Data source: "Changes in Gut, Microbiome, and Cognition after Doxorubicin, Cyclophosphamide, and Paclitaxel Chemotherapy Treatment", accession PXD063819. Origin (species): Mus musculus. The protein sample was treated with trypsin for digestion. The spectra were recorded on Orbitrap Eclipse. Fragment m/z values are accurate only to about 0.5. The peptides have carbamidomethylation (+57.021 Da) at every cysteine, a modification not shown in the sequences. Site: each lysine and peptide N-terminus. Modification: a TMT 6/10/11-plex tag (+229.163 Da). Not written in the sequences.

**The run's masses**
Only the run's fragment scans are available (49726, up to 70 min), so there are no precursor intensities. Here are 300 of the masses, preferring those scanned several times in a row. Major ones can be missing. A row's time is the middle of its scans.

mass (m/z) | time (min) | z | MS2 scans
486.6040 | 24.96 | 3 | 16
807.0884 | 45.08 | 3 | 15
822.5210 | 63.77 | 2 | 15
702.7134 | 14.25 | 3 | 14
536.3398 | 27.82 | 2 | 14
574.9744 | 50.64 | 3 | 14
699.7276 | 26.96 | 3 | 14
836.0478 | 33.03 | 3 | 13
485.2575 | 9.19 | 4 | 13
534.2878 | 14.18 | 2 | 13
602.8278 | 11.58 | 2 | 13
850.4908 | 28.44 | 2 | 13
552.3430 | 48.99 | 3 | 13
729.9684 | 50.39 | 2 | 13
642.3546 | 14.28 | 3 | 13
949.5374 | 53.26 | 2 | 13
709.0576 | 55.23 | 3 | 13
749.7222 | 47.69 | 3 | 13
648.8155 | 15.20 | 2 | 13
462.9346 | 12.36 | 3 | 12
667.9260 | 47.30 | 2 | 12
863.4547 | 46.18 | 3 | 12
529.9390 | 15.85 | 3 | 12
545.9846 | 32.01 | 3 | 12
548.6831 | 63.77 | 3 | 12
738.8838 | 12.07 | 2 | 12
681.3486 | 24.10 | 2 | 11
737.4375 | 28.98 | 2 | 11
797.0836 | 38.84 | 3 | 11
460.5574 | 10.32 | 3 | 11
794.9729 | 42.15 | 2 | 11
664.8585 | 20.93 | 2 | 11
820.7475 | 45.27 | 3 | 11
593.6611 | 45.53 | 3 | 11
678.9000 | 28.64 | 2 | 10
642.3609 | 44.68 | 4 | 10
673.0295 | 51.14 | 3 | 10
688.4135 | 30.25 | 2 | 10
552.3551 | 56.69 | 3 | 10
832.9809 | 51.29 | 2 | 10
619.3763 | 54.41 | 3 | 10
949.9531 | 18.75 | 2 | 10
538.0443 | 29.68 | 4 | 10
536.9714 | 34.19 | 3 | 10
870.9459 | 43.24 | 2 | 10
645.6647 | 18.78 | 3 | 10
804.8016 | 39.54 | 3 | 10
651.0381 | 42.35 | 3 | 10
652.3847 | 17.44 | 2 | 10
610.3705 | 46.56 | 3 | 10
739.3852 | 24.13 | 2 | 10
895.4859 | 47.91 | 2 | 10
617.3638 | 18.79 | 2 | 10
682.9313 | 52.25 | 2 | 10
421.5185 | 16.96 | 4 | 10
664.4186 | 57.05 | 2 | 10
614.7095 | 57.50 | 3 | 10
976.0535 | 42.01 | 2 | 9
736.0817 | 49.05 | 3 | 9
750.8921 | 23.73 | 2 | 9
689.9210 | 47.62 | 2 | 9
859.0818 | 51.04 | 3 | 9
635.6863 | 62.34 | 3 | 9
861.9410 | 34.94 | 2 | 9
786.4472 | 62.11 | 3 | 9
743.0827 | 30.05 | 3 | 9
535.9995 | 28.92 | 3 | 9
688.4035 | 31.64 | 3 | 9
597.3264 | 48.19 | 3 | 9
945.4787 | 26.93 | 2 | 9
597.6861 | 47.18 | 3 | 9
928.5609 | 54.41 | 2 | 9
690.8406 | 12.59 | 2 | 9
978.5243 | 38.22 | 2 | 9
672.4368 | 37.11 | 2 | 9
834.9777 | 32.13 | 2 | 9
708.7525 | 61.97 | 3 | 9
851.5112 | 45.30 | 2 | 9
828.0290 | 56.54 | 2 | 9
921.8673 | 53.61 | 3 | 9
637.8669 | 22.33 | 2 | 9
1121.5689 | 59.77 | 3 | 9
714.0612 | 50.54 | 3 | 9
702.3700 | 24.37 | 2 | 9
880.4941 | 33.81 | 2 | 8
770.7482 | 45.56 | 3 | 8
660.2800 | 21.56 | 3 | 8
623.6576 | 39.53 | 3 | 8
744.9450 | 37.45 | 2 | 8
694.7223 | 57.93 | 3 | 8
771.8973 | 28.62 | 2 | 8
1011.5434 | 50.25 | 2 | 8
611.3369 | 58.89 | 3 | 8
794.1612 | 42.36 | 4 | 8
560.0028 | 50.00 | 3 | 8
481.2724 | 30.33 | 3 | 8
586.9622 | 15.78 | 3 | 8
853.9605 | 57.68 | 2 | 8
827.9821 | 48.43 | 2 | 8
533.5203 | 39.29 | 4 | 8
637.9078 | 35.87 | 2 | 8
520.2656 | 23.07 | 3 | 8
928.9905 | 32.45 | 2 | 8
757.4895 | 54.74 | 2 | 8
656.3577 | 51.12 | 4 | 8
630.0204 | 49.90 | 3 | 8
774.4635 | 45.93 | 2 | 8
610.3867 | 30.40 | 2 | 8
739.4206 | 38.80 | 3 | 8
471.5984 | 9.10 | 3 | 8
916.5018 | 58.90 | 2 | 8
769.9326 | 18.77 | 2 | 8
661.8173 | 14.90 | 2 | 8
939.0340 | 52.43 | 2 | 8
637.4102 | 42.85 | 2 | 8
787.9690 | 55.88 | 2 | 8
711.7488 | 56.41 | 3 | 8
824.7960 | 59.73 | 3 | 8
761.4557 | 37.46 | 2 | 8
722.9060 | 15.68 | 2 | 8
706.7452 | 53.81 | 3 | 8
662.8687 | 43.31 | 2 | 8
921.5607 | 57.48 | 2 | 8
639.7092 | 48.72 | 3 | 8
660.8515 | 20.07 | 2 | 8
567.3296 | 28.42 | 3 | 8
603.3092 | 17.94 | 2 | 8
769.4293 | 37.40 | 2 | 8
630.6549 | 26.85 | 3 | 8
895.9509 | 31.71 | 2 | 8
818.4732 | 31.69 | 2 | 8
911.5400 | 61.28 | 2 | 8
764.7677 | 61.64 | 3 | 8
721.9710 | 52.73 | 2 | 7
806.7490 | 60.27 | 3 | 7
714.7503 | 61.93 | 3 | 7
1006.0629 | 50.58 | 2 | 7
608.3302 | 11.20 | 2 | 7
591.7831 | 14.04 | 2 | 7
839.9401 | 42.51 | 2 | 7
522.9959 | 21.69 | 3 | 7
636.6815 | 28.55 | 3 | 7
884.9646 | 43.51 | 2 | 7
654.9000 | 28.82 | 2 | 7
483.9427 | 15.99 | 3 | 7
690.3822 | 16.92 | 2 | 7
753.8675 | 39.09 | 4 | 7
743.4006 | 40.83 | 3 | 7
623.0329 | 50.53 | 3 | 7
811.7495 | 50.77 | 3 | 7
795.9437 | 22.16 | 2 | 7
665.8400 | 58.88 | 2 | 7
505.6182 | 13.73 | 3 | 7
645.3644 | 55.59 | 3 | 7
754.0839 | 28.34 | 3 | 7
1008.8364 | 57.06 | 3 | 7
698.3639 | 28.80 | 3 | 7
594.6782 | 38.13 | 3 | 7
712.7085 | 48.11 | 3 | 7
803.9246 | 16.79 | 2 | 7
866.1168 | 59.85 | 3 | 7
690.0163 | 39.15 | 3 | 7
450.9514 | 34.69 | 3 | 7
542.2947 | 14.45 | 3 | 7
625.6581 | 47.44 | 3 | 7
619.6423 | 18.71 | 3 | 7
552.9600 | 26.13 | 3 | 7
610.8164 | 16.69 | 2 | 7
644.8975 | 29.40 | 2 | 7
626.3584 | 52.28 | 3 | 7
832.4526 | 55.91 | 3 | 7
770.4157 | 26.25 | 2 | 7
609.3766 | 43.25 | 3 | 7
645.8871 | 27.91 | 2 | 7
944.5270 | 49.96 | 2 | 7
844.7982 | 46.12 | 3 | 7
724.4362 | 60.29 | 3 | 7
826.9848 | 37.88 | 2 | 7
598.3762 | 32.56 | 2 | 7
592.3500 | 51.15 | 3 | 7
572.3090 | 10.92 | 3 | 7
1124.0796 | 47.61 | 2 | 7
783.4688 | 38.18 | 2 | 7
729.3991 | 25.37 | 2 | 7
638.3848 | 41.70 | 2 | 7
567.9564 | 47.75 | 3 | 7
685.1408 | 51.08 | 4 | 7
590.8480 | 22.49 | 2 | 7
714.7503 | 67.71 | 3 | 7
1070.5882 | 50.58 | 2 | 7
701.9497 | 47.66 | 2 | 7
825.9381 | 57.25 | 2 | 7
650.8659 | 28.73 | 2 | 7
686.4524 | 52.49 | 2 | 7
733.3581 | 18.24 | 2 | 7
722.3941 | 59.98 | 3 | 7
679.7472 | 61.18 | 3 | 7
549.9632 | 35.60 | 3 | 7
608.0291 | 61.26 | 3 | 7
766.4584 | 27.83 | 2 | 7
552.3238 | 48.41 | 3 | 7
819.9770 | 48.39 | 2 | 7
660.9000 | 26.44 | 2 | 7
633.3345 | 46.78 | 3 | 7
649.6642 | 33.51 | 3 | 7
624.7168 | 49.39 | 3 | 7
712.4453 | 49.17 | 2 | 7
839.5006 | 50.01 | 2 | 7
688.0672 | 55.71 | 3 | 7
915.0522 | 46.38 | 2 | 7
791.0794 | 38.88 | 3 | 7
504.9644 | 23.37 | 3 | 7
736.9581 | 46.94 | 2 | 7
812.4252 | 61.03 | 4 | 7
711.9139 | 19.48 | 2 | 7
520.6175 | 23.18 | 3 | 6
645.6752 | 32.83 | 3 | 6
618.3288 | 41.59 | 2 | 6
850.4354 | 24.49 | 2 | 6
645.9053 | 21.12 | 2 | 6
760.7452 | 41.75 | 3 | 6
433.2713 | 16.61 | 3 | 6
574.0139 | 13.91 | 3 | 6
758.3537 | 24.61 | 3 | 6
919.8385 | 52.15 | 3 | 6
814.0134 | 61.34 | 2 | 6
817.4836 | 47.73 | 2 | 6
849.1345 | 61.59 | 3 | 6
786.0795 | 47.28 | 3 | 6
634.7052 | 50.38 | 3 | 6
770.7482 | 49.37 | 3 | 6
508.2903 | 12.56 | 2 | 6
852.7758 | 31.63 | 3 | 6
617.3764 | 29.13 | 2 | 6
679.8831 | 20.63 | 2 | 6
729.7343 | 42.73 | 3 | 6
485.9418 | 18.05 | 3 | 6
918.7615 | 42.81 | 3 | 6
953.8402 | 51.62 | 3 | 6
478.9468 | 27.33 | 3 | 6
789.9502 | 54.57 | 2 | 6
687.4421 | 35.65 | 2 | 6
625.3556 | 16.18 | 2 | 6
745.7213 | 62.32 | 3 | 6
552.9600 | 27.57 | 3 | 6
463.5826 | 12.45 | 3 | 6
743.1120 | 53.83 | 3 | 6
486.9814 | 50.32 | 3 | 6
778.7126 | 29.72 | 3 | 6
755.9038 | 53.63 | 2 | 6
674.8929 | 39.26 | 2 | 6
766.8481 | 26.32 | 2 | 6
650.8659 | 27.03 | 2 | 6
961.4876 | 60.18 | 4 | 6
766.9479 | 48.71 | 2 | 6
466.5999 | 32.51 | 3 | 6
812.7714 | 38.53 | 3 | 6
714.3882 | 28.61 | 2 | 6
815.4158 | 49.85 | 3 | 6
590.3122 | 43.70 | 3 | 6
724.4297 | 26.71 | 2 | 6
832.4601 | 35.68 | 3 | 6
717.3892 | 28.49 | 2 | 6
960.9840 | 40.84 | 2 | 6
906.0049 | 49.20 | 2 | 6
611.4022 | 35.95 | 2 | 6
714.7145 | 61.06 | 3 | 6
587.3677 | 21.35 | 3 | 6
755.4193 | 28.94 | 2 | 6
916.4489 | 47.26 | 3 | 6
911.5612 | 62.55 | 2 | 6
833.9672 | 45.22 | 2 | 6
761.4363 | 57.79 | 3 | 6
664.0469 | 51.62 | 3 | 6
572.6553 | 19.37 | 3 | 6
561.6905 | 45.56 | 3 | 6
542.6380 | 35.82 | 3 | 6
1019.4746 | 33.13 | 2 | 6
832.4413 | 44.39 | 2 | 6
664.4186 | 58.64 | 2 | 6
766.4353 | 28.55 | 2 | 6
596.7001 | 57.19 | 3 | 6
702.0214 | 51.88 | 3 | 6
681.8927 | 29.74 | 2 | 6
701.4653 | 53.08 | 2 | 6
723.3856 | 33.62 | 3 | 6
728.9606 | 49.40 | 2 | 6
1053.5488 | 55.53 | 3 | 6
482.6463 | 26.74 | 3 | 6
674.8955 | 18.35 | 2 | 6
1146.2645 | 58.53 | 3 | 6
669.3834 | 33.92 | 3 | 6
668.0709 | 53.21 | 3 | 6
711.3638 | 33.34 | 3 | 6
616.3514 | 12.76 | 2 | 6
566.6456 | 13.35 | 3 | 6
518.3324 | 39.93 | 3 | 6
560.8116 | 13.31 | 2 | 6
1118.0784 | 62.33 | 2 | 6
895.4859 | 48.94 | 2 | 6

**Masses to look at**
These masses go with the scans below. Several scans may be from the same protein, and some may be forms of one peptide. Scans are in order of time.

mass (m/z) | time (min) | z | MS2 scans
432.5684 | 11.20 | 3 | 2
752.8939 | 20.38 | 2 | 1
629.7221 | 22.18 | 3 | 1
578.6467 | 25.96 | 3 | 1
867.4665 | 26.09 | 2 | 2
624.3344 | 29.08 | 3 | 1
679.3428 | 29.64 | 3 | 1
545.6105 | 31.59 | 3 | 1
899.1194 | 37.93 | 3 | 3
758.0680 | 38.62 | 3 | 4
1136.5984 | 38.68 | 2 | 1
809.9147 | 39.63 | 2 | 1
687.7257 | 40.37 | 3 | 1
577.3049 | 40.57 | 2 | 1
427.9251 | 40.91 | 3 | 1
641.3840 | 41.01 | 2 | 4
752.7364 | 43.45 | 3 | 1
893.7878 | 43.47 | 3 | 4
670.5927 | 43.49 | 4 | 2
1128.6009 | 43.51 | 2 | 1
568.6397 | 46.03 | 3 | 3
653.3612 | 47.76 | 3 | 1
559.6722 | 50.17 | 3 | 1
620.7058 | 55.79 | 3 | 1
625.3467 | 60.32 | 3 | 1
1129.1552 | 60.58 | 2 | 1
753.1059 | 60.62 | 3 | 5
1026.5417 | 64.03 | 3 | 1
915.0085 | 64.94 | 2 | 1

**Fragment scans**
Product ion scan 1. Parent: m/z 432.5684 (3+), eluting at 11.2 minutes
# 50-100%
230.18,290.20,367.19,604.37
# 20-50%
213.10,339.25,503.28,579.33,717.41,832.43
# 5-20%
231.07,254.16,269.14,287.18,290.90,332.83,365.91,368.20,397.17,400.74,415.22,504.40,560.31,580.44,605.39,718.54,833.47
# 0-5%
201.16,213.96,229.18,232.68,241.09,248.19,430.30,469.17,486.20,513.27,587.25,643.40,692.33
Peptide: HPDITAQER (confident)
Fragment ions: 503.28 is y4 | 604.37 is y5 +T | 717.41 is y6 +I | 832.43 is y7 +D | 367.19 is b1 +H | 232.68 is b2++ +P | 579.33 is b3 +D | 290.20 is b3++ | 692.33 is b4 +I | 397.17 is b5++ +T | 287.18 is y2-NH3 | 415.22 is y3-NH3 | 486.20 is y4-NH3 | 587.25 is y5-NH3 | 339.25 is a1 | 368.20 is b1 isotope | 504.40 is y4 isotope | 580.44 is b3 isotope | 605.39 is y5 isotope | 718.54 is y6 isotope | 833.47 is y7 isotope

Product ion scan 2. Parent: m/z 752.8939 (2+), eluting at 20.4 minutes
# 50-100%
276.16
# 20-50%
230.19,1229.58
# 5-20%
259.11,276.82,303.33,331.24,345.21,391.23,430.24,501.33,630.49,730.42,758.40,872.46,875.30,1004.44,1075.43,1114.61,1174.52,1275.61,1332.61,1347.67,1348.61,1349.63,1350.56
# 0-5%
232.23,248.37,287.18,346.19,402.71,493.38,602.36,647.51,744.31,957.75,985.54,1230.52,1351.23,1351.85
Peptide: TVAEQNLEDTR (confident)
Fragment ions: 276.16 is y2 +TR | 391.23 is y3 +D | 875.30 is y7 | 1004.44 is y8 +E | 1075.43 is y9 +A | 1174.52 is y10 +V | 331.24 is b1 +T | 430.24 is b2 +V | 501.33 is b3 +A | 630.49 is b4 +E | 758.40 is b5 +Q | 872.46 is b6 +N | 985.54 is b7 +L | 1114.61 is b8 +E | 1229.58 is b9 +D | 259.11 is y2-NH3 | 303.33 is a1 | 602.36 is a4 | 1230.52 is b9 isotope

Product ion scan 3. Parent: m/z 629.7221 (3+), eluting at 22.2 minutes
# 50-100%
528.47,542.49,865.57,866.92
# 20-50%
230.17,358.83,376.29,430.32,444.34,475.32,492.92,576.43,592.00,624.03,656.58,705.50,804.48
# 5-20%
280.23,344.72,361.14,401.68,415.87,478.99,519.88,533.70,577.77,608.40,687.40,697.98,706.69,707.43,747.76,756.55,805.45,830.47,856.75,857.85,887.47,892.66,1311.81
Peptide: KENGPVVETVK (confident)
Fragment ions: 376.29 is y1 +K | 475.32 is y2 +V | 576.43 is y3 +T | 705.50 is y4 +E | 804.48 is y5 +V | 358.83 is b2++ +KE | 830.47 is b3 +N | 415.87 is b3++ | 887.47 is b4 +G | 444.34 is b4++ | 492.92 is b5++ +P | 542.49 is b6++ +V | 592.00 is b7++ +V | 1311.81 is b8 +E | 656.58 is b8++ | 756.55 is b10++ +TV | 687.40 is y4-H2O | 697.98 is b9-H2O++ | 624.03 is precursor-H2O+++ | 706.69 is y4 isotope | 805.45 is y5 isotope

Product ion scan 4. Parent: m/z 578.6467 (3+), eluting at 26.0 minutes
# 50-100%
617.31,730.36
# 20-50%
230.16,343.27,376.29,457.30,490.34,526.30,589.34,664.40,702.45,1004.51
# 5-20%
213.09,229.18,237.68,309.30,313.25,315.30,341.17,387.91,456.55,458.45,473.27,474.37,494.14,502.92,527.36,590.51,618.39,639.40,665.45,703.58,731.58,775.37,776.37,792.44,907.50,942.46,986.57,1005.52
Peptide: INCIPDQSSNK (confident)
Fragment ions: 376.29 is y1 +K | 490.34 is y2 +N | 664.40 is y4 +SS | 792.44 is y5 +Q | 907.50 is y6 +D | 1004.51 is y7 +P | 502.92 is y7++ | 639.40 is y9++ +CI | 343.27 is b1 +I | 457.30 is b2 +N | 229.18 is b2++ | 617.31 is b3 +C | 730.36 is b4 +I | 942.46 is b6 +PD | 473.27 is y2-NH3 | 387.91 is y5-H2O++ | 986.57 is y7-H2O | 315.30 is a1 | 589.34 is a3 | 702.45 is a4 | 458.45 is b2 isotope | 618.39 is b3 isotope | 665.45 is y4 isotope | 1005.52 is y7 isotope

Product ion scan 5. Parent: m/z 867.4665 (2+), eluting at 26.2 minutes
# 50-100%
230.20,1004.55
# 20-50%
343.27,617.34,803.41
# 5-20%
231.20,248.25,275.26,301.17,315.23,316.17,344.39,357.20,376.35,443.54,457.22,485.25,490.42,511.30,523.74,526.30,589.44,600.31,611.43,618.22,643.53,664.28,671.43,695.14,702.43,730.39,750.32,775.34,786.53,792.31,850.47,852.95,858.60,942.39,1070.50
Same neutral mass as scan 4, in a different charge state and at about the same time. Shared peaks include that scan's b3, b4, b6, y1, y2, y4, y5 and y7.
Peptide: INCIPDQSSNK (confident)
Fragment ions: 376.35 is y1 +K | 490.42 is y2 +N | 664.28 is y4 +SS | 792.31 is y5 +Q | 1004.55 is y7 +PD | 343.27 is b1 +I | 457.22 is b2 +N | 617.34 is b3 +C | 730.39 is b4 +I | 942.39 is b6 +PD | 1070.50 is b7 +Q | 775.34 is y5-NH3 | 600.31 is b3-NH3 | 315.23 is a1 | 589.44 is a3 | 702.43 is a4 | 858.60 is precursor-H2O++ | 618.22 is b3 isotope

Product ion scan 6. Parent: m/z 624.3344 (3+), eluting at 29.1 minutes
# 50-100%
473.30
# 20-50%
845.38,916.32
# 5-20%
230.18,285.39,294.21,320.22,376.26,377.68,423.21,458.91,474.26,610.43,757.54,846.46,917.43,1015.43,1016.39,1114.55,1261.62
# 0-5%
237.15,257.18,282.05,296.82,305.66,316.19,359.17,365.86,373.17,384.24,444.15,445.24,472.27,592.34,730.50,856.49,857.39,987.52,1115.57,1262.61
Peptide: ENPCDAVVFHPK (confident)
Fragment ions: 376.26 is y1 +K | 610.43 is y3 +HP | 305.66 is y3++ | 757.54 is y4 +F | 856.49 is y5 +V | 845.38 is b5 | 423.21 is b5++ | 916.32 is b6 +A | 458.91 is b6++ | 1015.43 is b7 +V | 1114.55 is b8 +V | 1261.62 is b9 +F | 592.34 is y3-H2O | 445.24 is a2 | 473.30 is y2 or b2 | 846.46 is b5 isotope | 857.39 is y5 isotope | 917.43 is b6 isotope | 1016.39 is b7 isotope | 1115.57 is b8 isotope | 1262.61 is b9 isotope

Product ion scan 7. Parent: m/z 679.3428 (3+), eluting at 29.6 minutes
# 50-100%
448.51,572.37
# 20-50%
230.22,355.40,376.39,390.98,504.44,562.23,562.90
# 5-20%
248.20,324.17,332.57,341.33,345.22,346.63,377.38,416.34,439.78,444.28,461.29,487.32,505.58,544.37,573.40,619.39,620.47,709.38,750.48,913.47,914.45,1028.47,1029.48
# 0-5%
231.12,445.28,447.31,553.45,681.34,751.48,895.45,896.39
Peptide: DVQHADIDYMDQK (confident)
Fragment ions: 376.39 is y1 +K | 504.44 is y2 +Q | 619.39 is y3 +D | 750.48 is y4 +M | 913.47 is y5 +Y | 1028.47 is y6 +D | 345.22 is b1 +D | 444.28 is b2 +V | 572.37 is b3 +Q | 355.40 is b4++ +H | 390.98 is b5++ +A | 448.51 is b6++ +D | 487.32 is y2-NH3 | 553.45 is b8-H2O++ | 416.34 is a2 | 544.37 is a3 | 562.23 is b8++ or y7-H2O++ | 709.38 is b4 or b10++ | 377.38 is y1 isotope | 445.28 is b2 isotope | 505.58 is y2 isotope | 573.40 is b3 isotope | 620.47 is y3 isotope | 751.48 is y4 isotope | 914.45 is y5 isotope | 1029.48 is y6 isotope

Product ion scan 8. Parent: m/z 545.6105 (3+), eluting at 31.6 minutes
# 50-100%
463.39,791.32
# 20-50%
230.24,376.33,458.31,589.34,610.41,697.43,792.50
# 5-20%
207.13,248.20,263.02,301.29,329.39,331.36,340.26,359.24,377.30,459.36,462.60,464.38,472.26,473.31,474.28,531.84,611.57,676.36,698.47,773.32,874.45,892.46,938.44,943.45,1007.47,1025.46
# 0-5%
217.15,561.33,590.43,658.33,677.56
Peptide: VEMSDM(+15.99)SFSK (confident)
Fragment ions: 376.33 is y1 +K | 463.39 is y2 +S | 610.41 is y3 +F | 697.43 is y4 +S | 329.39 is b1 +V | 458.31 is b2 +E | 676.36 is b4 +MS | 791.32 is b5 +D | 938.44 is b6 +M(+15.99) | 1025.46 is b7 +S | 359.24 is y1-NH3 | 658.33 is b4-H2O | 773.32 is b5-H2O | 1007.47 is b7-H2O | 301.29 is a1 | 561.33 is a3 | 589.34 is b3 or y8++ | 377.30 is y1 isotope | 459.36 is b2 isotope | 464.38 is y2 isotope | 611.57 is y3 isotope | 698.47 is y4 isotope | 792.50 is b5 isotope

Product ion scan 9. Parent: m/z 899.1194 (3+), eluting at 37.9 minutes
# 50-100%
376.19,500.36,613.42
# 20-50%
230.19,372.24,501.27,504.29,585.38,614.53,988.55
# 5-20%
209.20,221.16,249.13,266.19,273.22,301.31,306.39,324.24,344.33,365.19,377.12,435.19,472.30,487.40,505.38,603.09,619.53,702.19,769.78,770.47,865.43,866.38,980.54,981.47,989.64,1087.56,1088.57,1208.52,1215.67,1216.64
Relative to scan 7, this peptide measures about 659.33 Da heavier. Shared peaks include that scan's y1, y2 and y3.
Peptide: AAQLPYDVQHADIDYM(+15.99)DQK (confident)
Fragment ions: 376.19 is y1 +K | 504.29 is y2 +Q | 619.53 is y3 +D | 301.31 is b1 +A | 372.24 is b2 +A | 500.36 is b3 +Q | 613.42 is b4 +L | 988.55 is b7 +PYD | 1087.56 is b8 +V | 1215.67 is b9 +Q | 487.40 is y2-NH3 | 273.22 is a1 | 344.33 is a2 | 472.30 is a3 | 585.38 is a4 | 377.12 is y1 isotope | 501.27 is b3 isotope | 505.38 is y2 isotope | 614.53 is b4 isotope | 989.64 is b7 isotope | 1216.64 is b9 isotope

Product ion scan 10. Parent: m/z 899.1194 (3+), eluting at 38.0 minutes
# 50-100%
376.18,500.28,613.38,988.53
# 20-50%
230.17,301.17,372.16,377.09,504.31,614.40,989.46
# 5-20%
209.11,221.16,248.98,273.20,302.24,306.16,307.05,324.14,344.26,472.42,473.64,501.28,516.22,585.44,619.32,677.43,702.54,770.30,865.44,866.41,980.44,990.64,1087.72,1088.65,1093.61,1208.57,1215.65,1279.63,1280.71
The same precursor as scan 9 and at about the same time. Recurring here: scan 9's b2, b3, b4, b7, b9, y1, y2 and y3.
Peptide: AAQLPYDVQHADIDYM(+15.99)DQK (confident)
Fragment ions: 376.18 is y1 +K | 504.31 is y2 +Q | 619.32 is y3 +D | 301.17 is b1 +A | 372.16 is b2 +A | 500.28 is b3 +Q | 613.38 is b4 +L | 988.53 is b7 +PYD | 1215.65 is b9 +VQ | 770.30 is b12++ +HAD | 273.20 is a1 | 344.26 is a2 | 1087.72 is b8 or b17-H2O++ | 377.09 is y1 isotope | 501.28 is b3 isotope | 614.40 is b4 isotope | 989.46 is b7 isotope

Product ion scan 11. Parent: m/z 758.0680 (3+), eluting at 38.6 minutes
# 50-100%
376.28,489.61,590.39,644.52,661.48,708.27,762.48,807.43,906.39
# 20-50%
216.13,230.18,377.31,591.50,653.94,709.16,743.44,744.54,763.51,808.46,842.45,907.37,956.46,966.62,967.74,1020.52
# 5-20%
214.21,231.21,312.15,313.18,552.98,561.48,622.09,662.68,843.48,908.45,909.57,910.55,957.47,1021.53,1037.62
Peptide: M(+15.99)ESDVVNTNAGFTATLK (confident)
Fragment ions: 376.28 is y1 +K | 590.39 is y3 +TL | 661.48 is y4 +A | 762.48 is y5 +T | 909.57 is y6 +F | 966.62 is y7 +G | 1037.62 is y8 +A | 708.27 is b4 | 807.43 is b5 +V | 906.39 is b6 +V | 1020.52 is b7 +N | 561.48 is b8++ +T | 653.94 is b10++ +NA | 591.50 is y3 isotope | 662.68 is y4 isotope | 709.16 is b4 isotope | 763.51 is y5 isotope | 808.46 is b5 isotope | 907.37 is b6 isotope | 910.55 is y6 isotope | 967.74 is y7 isotope | 1021.53 is b7 isotope

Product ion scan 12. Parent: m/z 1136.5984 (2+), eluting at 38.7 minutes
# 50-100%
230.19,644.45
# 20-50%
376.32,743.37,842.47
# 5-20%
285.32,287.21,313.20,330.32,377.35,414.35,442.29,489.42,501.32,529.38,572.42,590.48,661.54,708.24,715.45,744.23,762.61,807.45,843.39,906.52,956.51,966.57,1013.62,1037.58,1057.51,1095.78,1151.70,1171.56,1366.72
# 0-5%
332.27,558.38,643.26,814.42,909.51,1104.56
The same neutral mass as scan 11, in a different charge state and at about the same time. The peaks in common include that scan's b6, y1, y3, y4, y5, y6, y7 and y8.
Peptide: M(+15.99)ESDVVNTNAGFTATLK (confident)
Fragment ions: 376.32 is y1 +K | 489.42 is y2 +L | 590.48 is y3 +T | 661.54 is y4 +A | 762.61 is y5 +T | 909.51 is y6 +F | 966.57 is y7 +G | 1037.58 is y8 +A | 1151.70 is y9 +N | 1366.72 is y11 +NT | 708.24 is b4 | 807.45 is b5 +V | 906.52 is b6 +V | 572.42 is y3-H2O | 644.45 is y4-NH3 | 1104.56 is b8-NH3

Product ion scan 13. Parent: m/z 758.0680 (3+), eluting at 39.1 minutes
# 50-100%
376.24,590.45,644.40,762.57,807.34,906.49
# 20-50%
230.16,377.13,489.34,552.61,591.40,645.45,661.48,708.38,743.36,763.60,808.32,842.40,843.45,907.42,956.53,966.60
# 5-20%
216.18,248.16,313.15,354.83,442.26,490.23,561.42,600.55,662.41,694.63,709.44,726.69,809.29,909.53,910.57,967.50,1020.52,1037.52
The same precursor as scan 11 and at about the same time. The peaks in common include scan 11's b8++, y1, y3, y4, y5, y6, y7 and y8.
Peptide: M(+15.99)ESDVVNTNAGFTATLK (confident)
Fragment ions: 376.24 is y1 +K | 489.34 is y2 +L | 590.45 is y3 +T | 661.48 is y4 +A | 762.57 is y5 +T | 909.53 is y6 +F | 966.60 is y7 +G | 1037.52 is y8 +A | 708.38 is b4 | 354.83 is b4++ | 807.34 is b5 +V | 906.49 is b6 +V | 1020.52 is b7 +N | 561.42 is b8++ +T | 842.40 is b14++ | 644.40 is y4-NH3 | 490.23 is y2 isotope | 591.40 is y3 isotope | 645.45 is y4-NH3 isotope | 662.41 is y4 isotope | 709.44 is b4 isotope | 763.60 is y5 isotope | 808.32 is b5 isotope | 907.42 is b6 isotope | 967.50 is y7 isotope

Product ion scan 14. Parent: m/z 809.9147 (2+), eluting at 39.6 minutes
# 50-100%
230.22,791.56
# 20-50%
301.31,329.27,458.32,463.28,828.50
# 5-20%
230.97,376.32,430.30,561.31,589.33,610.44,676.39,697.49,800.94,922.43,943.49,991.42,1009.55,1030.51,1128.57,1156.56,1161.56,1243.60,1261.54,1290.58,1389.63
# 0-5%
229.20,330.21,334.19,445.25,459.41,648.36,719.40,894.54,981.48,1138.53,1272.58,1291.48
Compared with scan 8, this peptide measures about 15.99 Da lighter. The peaks in common include that scan's b1, b2, b4, b5, y1, y2, y3 and y4. Shifted by that mass: scan 8's b6 to 922.43, b7 to 1009.55.
Peptide: VEMSDMSFSK (confident)
Fragment ions: 376.32 is y1 +K | 463.28 is y2 +S | 610.44 is y3 +F | 697.49 is y4 +S | 828.50 is y5 +M | 943.49 is y6 +D | 1030.51 is y7 +S | 1161.56 is y8 +M | 1290.58 is y9 +E | 329.27 is b1 +V | 458.32 is b2 +E | 589.33 is b3 +M | 676.39 is b4 +S | 791.56 is b5 +D | 922.43 is b6 +M | 1009.55 is b7 +S | 1156.56 is b8 +F | 1243.60 is b9 +S | 445.25 is y2-H2O | 1272.58 is y9-H2O | 991.42 is b7-H2O | 1138.53 is b8-H2O | 301.31 is a1 | 430.30 is a2 | 561.31 is a3 | 648.36 is a4 | 894.54 is a6 | 981.48 is a7 | 1128.57 is a8 | 800.94 is precursor-H2O++ | 459.41 is b2 isotope | 1291.48 is y9 isotope

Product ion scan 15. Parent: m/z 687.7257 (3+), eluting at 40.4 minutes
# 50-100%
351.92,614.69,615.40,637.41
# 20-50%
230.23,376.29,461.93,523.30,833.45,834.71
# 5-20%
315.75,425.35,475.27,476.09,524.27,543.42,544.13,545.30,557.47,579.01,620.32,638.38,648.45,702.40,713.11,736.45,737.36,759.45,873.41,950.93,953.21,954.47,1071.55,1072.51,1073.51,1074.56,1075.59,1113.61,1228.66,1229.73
Peptide: KDFTYDPVNFK (confident)
Fragment ions: 376.29 is y1 +K | 523.30 is y2 +F | 637.41 is y3 +N | 736.45 is y4 +V | 833.45 is y5 +P | 475.27 is y6++ +D | 702.40 is b2 +KD | 351.92 is b2++ | 425.35 is b3++ +F | 476.09 is b4++ +T | 1113.61 is b5 +Y | 557.47 is b5++ | 1228.66 is b6 +D | 614.69 is b6++ | 713.11 is b8++ +PV | 620.32 is y3-NH3 | 834.71 is b10-H2O++ | 524.27 is y2 isotope | 638.38 is y3 isotope | 1229.73 is b6 isotope

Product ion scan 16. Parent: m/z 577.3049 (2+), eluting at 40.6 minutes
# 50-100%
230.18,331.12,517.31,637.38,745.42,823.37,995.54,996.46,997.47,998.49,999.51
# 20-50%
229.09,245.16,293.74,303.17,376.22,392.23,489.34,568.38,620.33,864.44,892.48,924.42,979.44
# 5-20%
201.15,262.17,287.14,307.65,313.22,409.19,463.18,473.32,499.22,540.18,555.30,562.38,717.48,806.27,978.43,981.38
Peptide: TWPMFSR (confident)
Fragment ions: 262.17 is y2 +SR | 409.19 is y3 +F | 540.18 is y4 +M | 637.38 is y5 +P | 823.37 is y6 +W | 331.12 is b1 +T | 517.31 is b2 +W | 745.42 is b4 +PM | 892.48 is b5 +F | 979.44 is b6 +S | 245.16 is y2-NH3 | 392.23 is y3-NH3 | 499.22 is b2-H2O | 303.17 is a1 | 489.34 is a2 | 864.44 is a5 | 568.38 is precursor-H2O++

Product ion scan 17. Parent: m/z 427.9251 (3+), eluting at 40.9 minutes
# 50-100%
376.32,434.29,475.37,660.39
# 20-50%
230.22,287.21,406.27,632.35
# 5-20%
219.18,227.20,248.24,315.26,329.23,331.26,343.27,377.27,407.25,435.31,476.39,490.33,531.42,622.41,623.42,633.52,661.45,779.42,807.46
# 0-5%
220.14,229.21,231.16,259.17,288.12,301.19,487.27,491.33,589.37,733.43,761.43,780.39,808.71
Peptide: GFPEFVK (confident)
Fragment ions: 376.32 is y1 +K | 475.37 is y2 +V | 622.41 is y3 +F | 287.21 is b1 +G | 434.29 is b2 +F | 531.42 is b3 +P | 660.39 is b4 +E | 807.46 is b5 +F | 733.43 is y4-H2O | 259.17 is a1 | 406.27 is a2 | 632.35 is a4 | 779.42 is a5 | 377.27 is y1 isotope | 435.31 is b2 isotope | 476.39 is y2 isotope | 623.42 is y3 isotope | 661.45 is b4 isotope

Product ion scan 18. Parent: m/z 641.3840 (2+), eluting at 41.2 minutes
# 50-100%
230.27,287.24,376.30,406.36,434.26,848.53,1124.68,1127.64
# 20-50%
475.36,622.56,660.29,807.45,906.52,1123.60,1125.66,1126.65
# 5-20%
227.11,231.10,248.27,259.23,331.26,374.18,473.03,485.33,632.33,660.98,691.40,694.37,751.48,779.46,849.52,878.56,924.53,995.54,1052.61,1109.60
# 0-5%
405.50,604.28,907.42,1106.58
Same neutral mass as scan 17, in a different charge state and at about the same time. Shared peaks include scan 17's b1, b2, b4, b5, y1, y2 and y3.
Peptide: GFPEFVK (confident)
Fragment ions: 376.30 is y1 +K | 475.36 is y2 +V | 622.56 is y3 +F | 751.48 is y4 +E | 848.53 is y5 +P | 995.54 is y6 +F | 287.24 is b1 +G | 434.26 is b2 +F | 660.29 is b4 +PE | 807.45 is b5 +F | 906.52 is b6 +V | 604.28 is y3-H2O | 259.23 is a1 | 406.36 is a2 | 779.46 is a5 | 878.56 is a6 | 849.52 is y5 isotope | 907.42 is b6 isotope

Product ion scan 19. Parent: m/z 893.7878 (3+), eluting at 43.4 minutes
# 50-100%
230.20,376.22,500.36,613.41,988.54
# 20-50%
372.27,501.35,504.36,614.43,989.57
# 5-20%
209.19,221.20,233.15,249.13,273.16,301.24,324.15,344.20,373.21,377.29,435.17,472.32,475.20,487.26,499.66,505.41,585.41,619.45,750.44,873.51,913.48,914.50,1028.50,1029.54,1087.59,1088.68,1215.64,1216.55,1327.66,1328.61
Relative to scan 9, the neutral mass is about 15.99 Da lighter. Shared peaks include that scan's b3, b4, b7, b8, b9, y1, y2 and y3.
Peptide: AAQLPYDVQHADIDYMDQK (confident)
Fragment ions: 376.22 is y1 +K | 504.36 is y2 +Q | 619.45 is y3 +D | 750.44 is y4 +M | 913.48 is y5 +Y | 1028.50 is y6 +D | 1327.66 is y9 +ADI | 301.24 is b1 +A | 372.27 is b2 +A | 500.36 is b3 +Q | 613.41 is b4 +L | 873.51 is b6 +PY | 988.54 is b7 +D | 1087.59 is b8 +V | 1215.64 is b9 +Q | 487.26 is y2-NH3 | 273.16 is a1 | 344.20 is a2 | 472.32 is a3 | 585.41 is a4 | 377.29 is y1 isotope | 501.35 is b3 isotope | 505.41 is y2 isotope | 614.43 is b4 isotope | 914.50 is y5 isotope | 989.57 is b7 isotope | 1216.55 is b9 isotope

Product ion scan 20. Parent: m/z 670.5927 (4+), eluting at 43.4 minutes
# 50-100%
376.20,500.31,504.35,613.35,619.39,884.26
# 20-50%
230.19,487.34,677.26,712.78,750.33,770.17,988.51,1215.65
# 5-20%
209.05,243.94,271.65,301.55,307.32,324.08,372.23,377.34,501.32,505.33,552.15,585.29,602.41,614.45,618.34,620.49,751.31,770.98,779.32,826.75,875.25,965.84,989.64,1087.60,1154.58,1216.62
The same neutral mass as scan 19, at another charge and at about the same time. Recurring here: scan 19's b4, b7, b8, b9, y1, y2, y3 and y4.
Peptide: AAQLPYDVQHADIDYMDQK (confident)
Fragment ions: 376.20 is y1 +K | 504.35 is y2 +Q | 619.39 is y3 +D | 750.33 is y4 +M | 1154.58 is y17++ | 372.23 is b2 +AA | 500.31 is b3 +Q | 613.35 is b4 +L | 307.32 is b4++ | 988.51 is b7 +PYD | 1087.60 is b8 +V | 1215.65 is b9 +Q | 677.26 is b10++ +H | 712.78 is b11++ +A | 826.75 is b13++ +DI | 884.26 is b14++ +D | 965.84 is b15++ +Y | 487.34 is y2-NH3 | 602.41 is y3-NH3 | 770.17 is b12++ or y17+++ | 377.34 is y1 isotope | 501.32 is b3 isotope | 505.33 is y2 isotope | 614.45 is b4 isotope | 620.49 is y3 isotope | 751.31 is y4 isotope | 989.64 is b7 isotope | 1216.62 is b9 isotope

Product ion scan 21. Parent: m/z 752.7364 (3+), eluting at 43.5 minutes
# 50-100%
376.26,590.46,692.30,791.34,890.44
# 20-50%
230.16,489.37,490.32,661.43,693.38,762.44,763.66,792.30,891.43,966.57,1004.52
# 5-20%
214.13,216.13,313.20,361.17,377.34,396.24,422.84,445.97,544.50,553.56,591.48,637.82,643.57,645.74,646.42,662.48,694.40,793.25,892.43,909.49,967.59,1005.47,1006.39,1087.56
Relative to scan 11, this peptide measures about 15.99 Da lighter. Recurring here: that scan's y1, y3, y4, y5, y6 and y7. Shifted by that mass, divided by the ion's charge: that scan's b4 to 692.30, b5 to 791.34, b6 to 890.44, b7 to 1004.52, b8++ to 553.56.
Peptide: MESDVVNTNAGFTATLK (confident)
Fragment ions: 376.26 is y1 +K | 489.37 is y2 +L | 590.46 is y3 +T | 661.43 is y4 +A | 762.44 is y5 +T | 909.49 is y6 +F | 966.57 is y7 +G | 361.17 is b1 +M | 692.30 is b4 +ESD | 791.34 is b5 +V | 396.24 is b5++ | 890.44 is b6 +V | 445.97 is b6++ | 1004.52 is b7 +N | 553.56 is b8++ +T | 645.74 is b10++ +NA | 1087.56 is b8-H2O | 544.50 is b8-H2O++ | 377.34 is y1 isotope | 591.48 is y3 isotope | 662.48 is y4 isotope | 693.38 is b4 isotope | 792.30 is b5 isotope | 891.43 is b6 isotope | 967.59 is y7 isotope | 1005.47 is b7 isotope

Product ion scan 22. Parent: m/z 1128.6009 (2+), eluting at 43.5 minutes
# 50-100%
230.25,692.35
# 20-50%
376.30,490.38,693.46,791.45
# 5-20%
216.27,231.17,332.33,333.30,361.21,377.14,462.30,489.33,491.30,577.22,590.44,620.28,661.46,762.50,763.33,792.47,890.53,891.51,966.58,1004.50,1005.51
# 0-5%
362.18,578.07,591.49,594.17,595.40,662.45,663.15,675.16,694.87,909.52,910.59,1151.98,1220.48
The same neutral mass as scan 21, in a different charge state and at about the same time. The peaks in common include scan 21's b7, y1, y2, y3, y4, y5, y6 and y7.
Peptide: MESDVVNTNAGFTATLK (confident)
Fragment ions: 376.30 is y1 +K | 489.33 is y2 +L | 590.44 is y3 +T | 661.46 is y4 +A | 762.50 is y5 +T | 909.52 is y6 +F | 966.58 is y7 +G | 361.21 is b1 +M | 490.38 is b2 +E | 577.22 is b3 +S | 692.35 is b4 +D | 791.45 is b5 +V | 890.53 is b6 +V | 1004.50 is b7 +N | 333.30 is a1 | 462.30 is a2 | 763.33 is a5 | 362.18 is b1 isotope | 491.30 is b2 isotope | 662.45 is y4 isotope | 693.46 is b4 isotope | 792.47 is b5 isotope | 1005.51 is b7 isotope

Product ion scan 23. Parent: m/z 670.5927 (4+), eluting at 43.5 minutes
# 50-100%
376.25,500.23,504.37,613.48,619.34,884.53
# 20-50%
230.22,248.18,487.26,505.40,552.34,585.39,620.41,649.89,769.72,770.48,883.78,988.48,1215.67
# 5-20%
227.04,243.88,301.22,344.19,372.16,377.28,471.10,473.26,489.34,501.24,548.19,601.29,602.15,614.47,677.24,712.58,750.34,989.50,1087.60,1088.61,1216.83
The same precursor as scan 20 and at about the same time. Recurring here: that scan's b9, b10++, b11++, b14++, y1, y2, y3 and y4.
Peptide: AAQLPYDVQHADIDYMDQK (confident)
Fragment ions: 376.25 is y1 +K | 504.37 is y2 +Q | 619.34 is y3 +D | 750.34 is y4 +M | 301.22 is b1 +A | 372.16 is b2 +A | 500.23 is b3 +Q | 613.48 is b4 +L | 988.48 is b7 +PYD | 1087.60 is b8 +V | 1215.67 is b9 +Q | 677.24 is b10++ +H | 712.58 is b11++ +A | 769.72 is b12++ +D | 883.78 is b14++ +ID | 487.26 is y2-NH3 | 601.29 is y3-H2O | 344.19 is a2 | 585.39 is a4 | 377.28 is y1 isotope | 501.24 is b3 isotope | 505.40 is y2 isotope | 614.47 is b4 isotope | 620.41 is y3 isotope | 989.50 is b7 isotope | 1216.83 is b9 isotope

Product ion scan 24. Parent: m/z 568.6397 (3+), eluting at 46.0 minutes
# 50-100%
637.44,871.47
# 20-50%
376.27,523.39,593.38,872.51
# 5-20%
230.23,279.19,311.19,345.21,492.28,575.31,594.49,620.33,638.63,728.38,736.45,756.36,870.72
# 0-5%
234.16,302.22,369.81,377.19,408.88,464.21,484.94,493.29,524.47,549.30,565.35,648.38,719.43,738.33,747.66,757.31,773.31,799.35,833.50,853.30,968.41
Compared with scan 15, the neutral mass is about 357.26 Da lighter. The peaks in common include scan 15's y1, y2, y3, y4 and y5. Shifted by that mass: that scan's b2 to 345.21 (b1 here), b5 to 756.36 (b4 here), b6 to 871.47 (b5 here).
Peptide: DFTYDPVNFK (confident)
Fragment ions: 376.27 is y1 +K | 523.39 is y2 +F | 637.44 is y3 +N | 736.45 is y4 +V | 833.50 is y5 +P | 345.21 is b1 +D | 492.28 is b2 +F | 593.38 is b3 +T | 756.36 is b4 +Y | 871.47 is b5 +D | 968.41 is b6 +P | 484.94 is b6++ | 620.33 is y3-NH3 | 719.43 is y4-NH3 | 575.31 is b3-H2O | 738.33 is b4-H2O | 464.21 is a2 | 565.35 is a3 | 728.38 is a4 | 377.19 is y1 isotope | 493.29 is b2 isotope | 524.47 is y2 isotope | 594.49 is b3 isotope | 638.63 is y3 isotope | 757.31 is b4 isotope | 872.51 is b5 isotope

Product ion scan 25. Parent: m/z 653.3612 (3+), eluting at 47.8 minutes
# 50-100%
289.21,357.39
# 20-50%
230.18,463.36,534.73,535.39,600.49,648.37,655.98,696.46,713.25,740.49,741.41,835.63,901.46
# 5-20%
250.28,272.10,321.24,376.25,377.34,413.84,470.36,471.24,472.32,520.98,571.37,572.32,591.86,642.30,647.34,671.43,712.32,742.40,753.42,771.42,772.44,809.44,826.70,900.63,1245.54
Peptide: IRVDILENQLMDNR (confident)
Fragment ions: 289.21 is y2 +NR | 648.37 is y5 +LMD | 1245.54 is y10 | 250.28 is b2++ +IR | 357.39 is b4++ +VD | 413.84 is b5++ +I | 470.36 is b6++ +L | 534.73 is b7++ +E | 591.86 is b8++ +N | 655.98 is b9++ +Q | 712.32 is b10++ +L | 835.63 is b12++ +MD | 272.10 is y2-NH3 | 696.46 is b4-NH3 | 826.70 is b5 or b12-H2O++

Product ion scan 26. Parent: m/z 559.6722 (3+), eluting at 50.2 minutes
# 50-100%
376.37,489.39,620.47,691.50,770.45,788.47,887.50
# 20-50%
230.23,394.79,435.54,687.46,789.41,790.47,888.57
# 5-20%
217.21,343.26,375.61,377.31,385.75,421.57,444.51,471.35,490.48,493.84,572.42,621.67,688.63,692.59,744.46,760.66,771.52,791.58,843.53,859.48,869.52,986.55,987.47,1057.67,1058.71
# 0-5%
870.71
Peptide: IQTDTVVAMLK (confident)
Fragment ions: 376.37 is y1 +K | 489.39 is y2 +L | 620.47 is y3 +M | 691.50 is y4 +A | 790.47 is y5 +V | 343.26 is b1 +I | 471.35 is b2 +Q | 572.42 is b3 +T | 687.46 is b4 +D | 788.47 is b5 +T | 394.79 is b5++ | 887.50 is b6 +V | 444.51 is b6++ | 986.55 is b7 +V | 493.84 is b7++ | 1057.67 is b8 +A | 770.45 is b5-H2O | 385.75 is b5-H2O++ | 869.52 is b6-H2O | 435.54 is b6-H2O++ | 377.31 is y1 isotope | 490.48 is y2 isotope | 621.67 is y3 isotope | 688.63 is b4 isotope | 692.59 is y4 isotope | 771.52 is b5-H2O isotope | 789.41 is b5 isotope | 791.58 is y5 isotope | 870.71 is b6-H2O isotope | 888.57 is b6 isotope | 987.47 is b7 isotope | 1058.71 is b8 isotope

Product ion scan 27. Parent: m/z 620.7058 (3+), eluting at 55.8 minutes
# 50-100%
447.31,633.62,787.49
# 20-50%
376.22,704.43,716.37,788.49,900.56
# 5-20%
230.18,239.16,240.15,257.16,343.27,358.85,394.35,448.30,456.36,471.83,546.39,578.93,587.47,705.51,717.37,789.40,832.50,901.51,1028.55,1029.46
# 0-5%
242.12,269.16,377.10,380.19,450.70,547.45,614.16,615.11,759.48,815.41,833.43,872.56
Peptide: IIMEAIQQASVAK (confident)
Fragment ions: 376.22 is y1 +K | 447.31 is y2 +A | 546.39 is y3 +V | 633.62 is y4 +S | 704.43 is y5 +A | 832.50 is y6 +Q | 343.27 is b1 +I | 456.36 is b2 +I | 587.47 is b3 +M | 716.37 is b4 +E | 787.49 is b5 +A | 394.35 is b5++ | 900.56 is b6 +I | 450.70 is b6++ | 1028.55 is b7 +Q | 578.93 is b8++ +Q | 471.83 is y7-H2O++ | 377.10 is y1 isotope | 448.30 is y2 isotope | 547.45 is y3 isotope | 705.51 is y5 isotope | 717.37 is b4 isotope | 788.49 is b5 isotope | 833.43 is y6 isotope | 901.51 is b6 isotope | 1029.46 is b7 isotope

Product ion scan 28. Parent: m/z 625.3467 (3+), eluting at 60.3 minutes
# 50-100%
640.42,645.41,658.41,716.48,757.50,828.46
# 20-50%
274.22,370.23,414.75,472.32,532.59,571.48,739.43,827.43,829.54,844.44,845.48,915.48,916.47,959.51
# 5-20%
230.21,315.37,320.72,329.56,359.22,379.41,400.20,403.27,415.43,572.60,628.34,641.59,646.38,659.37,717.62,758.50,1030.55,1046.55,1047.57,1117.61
Peptide: EIVSVAMAQALEEVR (confident)
Fragment ions: 274.22 is y2 +VR | 403.27 is y3 +E | 645.41 is y5 +LE | 716.48 is y6 +A | 844.44 is y7 +Q | 915.48 is y8 +A | 1046.55 is y9 +M | 1117.61 is y10 +A | 359.22 is b1 +E | 472.32 is b2 +I | 571.48 is b3 +V | 658.41 is b4 +S | 757.50 is b5 +V | 379.41 is b5++ | 828.46 is b6 +A | 959.51 is b7 +M | 1030.55 is b8 +A | 628.34 is y5-NH3 | 827.43 is y7-NH3 | 640.42 is b4-H2O | 739.43 is b5-H2O | 641.59 is b4-H2O isotope | 646.38 is y5 isotope | 659.37 is b4 isotope | 717.62 is y6 isotope | 829.54 is b6 isotope | 845.48 is y7 isotope | 916.47 is y8 isotope | 1047.57 is y9 isotope

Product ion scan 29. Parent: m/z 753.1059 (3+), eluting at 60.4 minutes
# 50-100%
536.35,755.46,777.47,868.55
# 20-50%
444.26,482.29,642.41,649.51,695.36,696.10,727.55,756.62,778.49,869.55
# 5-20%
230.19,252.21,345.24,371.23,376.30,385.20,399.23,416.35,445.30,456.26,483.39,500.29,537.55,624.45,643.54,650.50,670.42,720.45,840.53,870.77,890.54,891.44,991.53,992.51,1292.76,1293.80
Peptide: DVPTILPPGFTIGAICK (confident)
Fragment ions: 376.30 is y1 +K | 536.35 is y2 +C | 649.51 is y3 +I | 720.45 is y4 +A | 777.47 is y5 +G | 890.54 is y6 +I | 991.53 is y7 +T | 1292.76 is y10 +PGF | 695.36 is y11++ +P | 345.24 is b1 +D | 444.26 is b2 +V | 642.41 is b4 +PT | 755.46 is b5 +I | 868.55 is b6 +L | 624.45 is b4-H2O | 416.35 is a2 | 727.55 is a5 | 840.53 is a6 | 445.30 is b2 isotope | 537.55 is y2 isotope | 643.54 is b4 isotope | 650.50 is y3 isotope | 756.62 is b5 isotope | 778.49 is y5 isotope | 869.55 is b6 isotope | 891.44 is y6 isotope | 992.51 is y7 isotope | 1293.80 is y10 isotope

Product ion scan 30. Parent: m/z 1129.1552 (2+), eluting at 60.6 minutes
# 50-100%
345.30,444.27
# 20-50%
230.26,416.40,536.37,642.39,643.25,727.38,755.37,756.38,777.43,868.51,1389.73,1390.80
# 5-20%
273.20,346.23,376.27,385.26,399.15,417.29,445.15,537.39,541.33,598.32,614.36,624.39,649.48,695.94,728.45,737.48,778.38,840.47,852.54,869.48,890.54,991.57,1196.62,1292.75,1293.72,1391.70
The same neutral mass as scan 29, in a different charge state and at about the same time. Shared peaks include scan 29's b6, y1, y2, y3, y5, y6, y7 and y10.
Peptide: DVPTILPPGFTIGAICK (confident)
Fragment ions: 376.27 is y1 +K | 536.37 is y2 +C | 649.48 is y3 +I | 777.43 is y5 +GA | 890.54 is y6 +I | 991.57 is y7 +T | 598.32 is y9++ +GF | 1292.75 is y10 +P | 1389.73 is y11 +P | 345.30 is b1 +D | 444.27 is b2 +V | 541.33 is b3 +P | 642.39 is b4 +T | 755.37 is b5 +I | 868.51 is b6 +L | 624.39 is b4-H2O | 737.48 is b5-H2O | 852.54 is b15-H2O++ | 416.40 is a2 | 614.36 is a4 | 727.38 is a5 | 840.47 is a6 | 445.15 is b2 isotope | 537.39 is y2 isotope | 643.25 is b4 isotope | 869.48 is b6 isotope

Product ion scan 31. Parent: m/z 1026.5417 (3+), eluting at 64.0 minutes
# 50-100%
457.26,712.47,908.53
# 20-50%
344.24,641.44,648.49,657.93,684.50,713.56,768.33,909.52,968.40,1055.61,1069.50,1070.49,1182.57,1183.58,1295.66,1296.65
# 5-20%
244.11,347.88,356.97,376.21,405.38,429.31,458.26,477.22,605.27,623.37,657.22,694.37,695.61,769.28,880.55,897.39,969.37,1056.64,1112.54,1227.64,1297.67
Peptide: NLPSAPVFGNSIENILLTAEYQTSNR (confident)
Fragment ions: 376.21 is y3 +SNR | 477.22 is y4 +T | 605.27 is y5 +Q | 768.33 is y6 +Y | 897.39 is y7 +E | 968.40 is y8 +A | 1069.50 is y9 +T | 1182.57 is y10 +L | 1295.66 is y11 +L | 648.49 is y11++ | 344.24 is b1 +N | 457.26 is b2 +L | 641.44 is b4 +PS | 712.47 is b5 +A | 405.38 is b6++ +P | 908.53 is b7 +V | 1055.61 is b8 +F | 1112.54 is b9 +G | 623.37 is b4-H2O | 694.37 is b5-H2O | 429.31 is a2 | 880.55 is a7 | 458.26 is b2 isotope | 713.56 is b5 isotope | 909.52 is b7 isotope | 969.37 is y8 isotope | 1056.64 is b8 isotope | 1070.49 is y9 isotope | 1296.65 is y11 isotope

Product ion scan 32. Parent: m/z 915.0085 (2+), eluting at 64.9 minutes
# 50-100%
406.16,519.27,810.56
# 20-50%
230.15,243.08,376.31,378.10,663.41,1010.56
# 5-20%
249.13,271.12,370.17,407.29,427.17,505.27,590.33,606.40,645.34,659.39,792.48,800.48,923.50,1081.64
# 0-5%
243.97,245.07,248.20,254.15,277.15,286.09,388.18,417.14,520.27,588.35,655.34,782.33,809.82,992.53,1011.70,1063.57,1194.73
Peptide: MLNHVLNICEK (possible)
Fragment ions: 376.31 is y1 +K | 505.27 is y2 +E | 588.35 is b3 +MLN

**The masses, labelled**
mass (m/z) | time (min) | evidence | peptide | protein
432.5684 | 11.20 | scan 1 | HPDITAQER | Lss
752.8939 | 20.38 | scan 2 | TVAEQNLEDTR | Golga1
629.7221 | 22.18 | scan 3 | KENGPVVETVK | Pnpt1
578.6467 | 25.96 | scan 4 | INCIPDQSSNK | Mgam
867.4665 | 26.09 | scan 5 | INCIPDQSSNK | Mgam
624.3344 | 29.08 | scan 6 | ENPCDAVVFHPK | Hmbs
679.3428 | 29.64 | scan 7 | DVQHADIDYMDQK | Mgam
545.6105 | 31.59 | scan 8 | VEMSDM(+15.99)SFSK | B2m
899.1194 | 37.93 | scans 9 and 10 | AAQLPYDVQHADIDYM(+15.99)DQK | Mgam
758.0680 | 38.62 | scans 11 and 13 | M(+15.99)ESDVVNTNAGFTATLK | Mgam
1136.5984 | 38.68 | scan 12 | M(+15.99)ESDVVNTNAGFTATLK | Mgam
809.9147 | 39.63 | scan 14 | VEMSDMSFSK | B2m
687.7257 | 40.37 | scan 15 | KDFTYDPVNFK | Mgam
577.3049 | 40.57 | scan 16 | TWPMFSR | Mgam
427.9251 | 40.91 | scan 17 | GFPEFVK | Mgam
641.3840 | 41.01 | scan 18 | GFPEFVK | Mgam
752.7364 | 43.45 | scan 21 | MESDVVNTNAGFTATLK | Mgam
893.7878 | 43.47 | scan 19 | AAQLPYDVQHADIDYMDQK | Mgam
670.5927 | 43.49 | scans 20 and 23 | AAQLPYDVQHADIDYMDQK | Mgam
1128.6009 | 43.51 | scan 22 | MESDVVNTNAGFTATLK | Mgam
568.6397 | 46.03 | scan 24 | DFTYDPVNFK | Mgam
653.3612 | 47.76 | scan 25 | IRVDILENQLMDNR | Gstm7
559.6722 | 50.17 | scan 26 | IQTDTVVAMLK | Hmbs
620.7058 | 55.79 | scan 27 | IIMEAIQQASVAK | Pnpt1
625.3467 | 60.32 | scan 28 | EIVSVAMAQALEEVR | Golga1
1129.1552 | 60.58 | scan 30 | DVPTILPPGFTIGAICK | Hmbs
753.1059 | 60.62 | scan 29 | DVPTILPPGFTIGAICK | Hmbs
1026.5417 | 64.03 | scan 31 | NLPSAPVFGNSIENILLTAEYQTSNR | Mgam
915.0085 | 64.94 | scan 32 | MLNHVLNICEK (only a guess) | Naa50, if the peptide is right

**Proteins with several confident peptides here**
- Scans 2 and 28: 2 peptides of Golgin subfamily A member 1 (Golga1, Q9CW79). These scans cover residues 325-335 and 476-490 of its 758 residues.
- Scans 3 and 27: 2 peptides of Polyribonucleotide nucleotidyltransferase 1, mitochondrial (Pnpt1, Q8K1R3). These scans cover residues 570-582 and 601-611 of its 783 residues.
- Scans 4, 5, 7, 9, 10, 11, 12, 13, 15, 16, 17, 18, 19, 20, 21, 22, 23, 24 and 31: 9 peptides of Sucrase-isomaltase, intestinal (Mgam, A0A571BF69). These scans cover residues 74-84, 114-156, 256-262 and 376-412 of its 3616 residues.
- Scans 6, 26, 29 and 30: 3 peptides of Porphobilinogen deaminase (Hmbs, P22907). These scans cover residues 33-43, 99-115 and 117-128 of its 361 residues.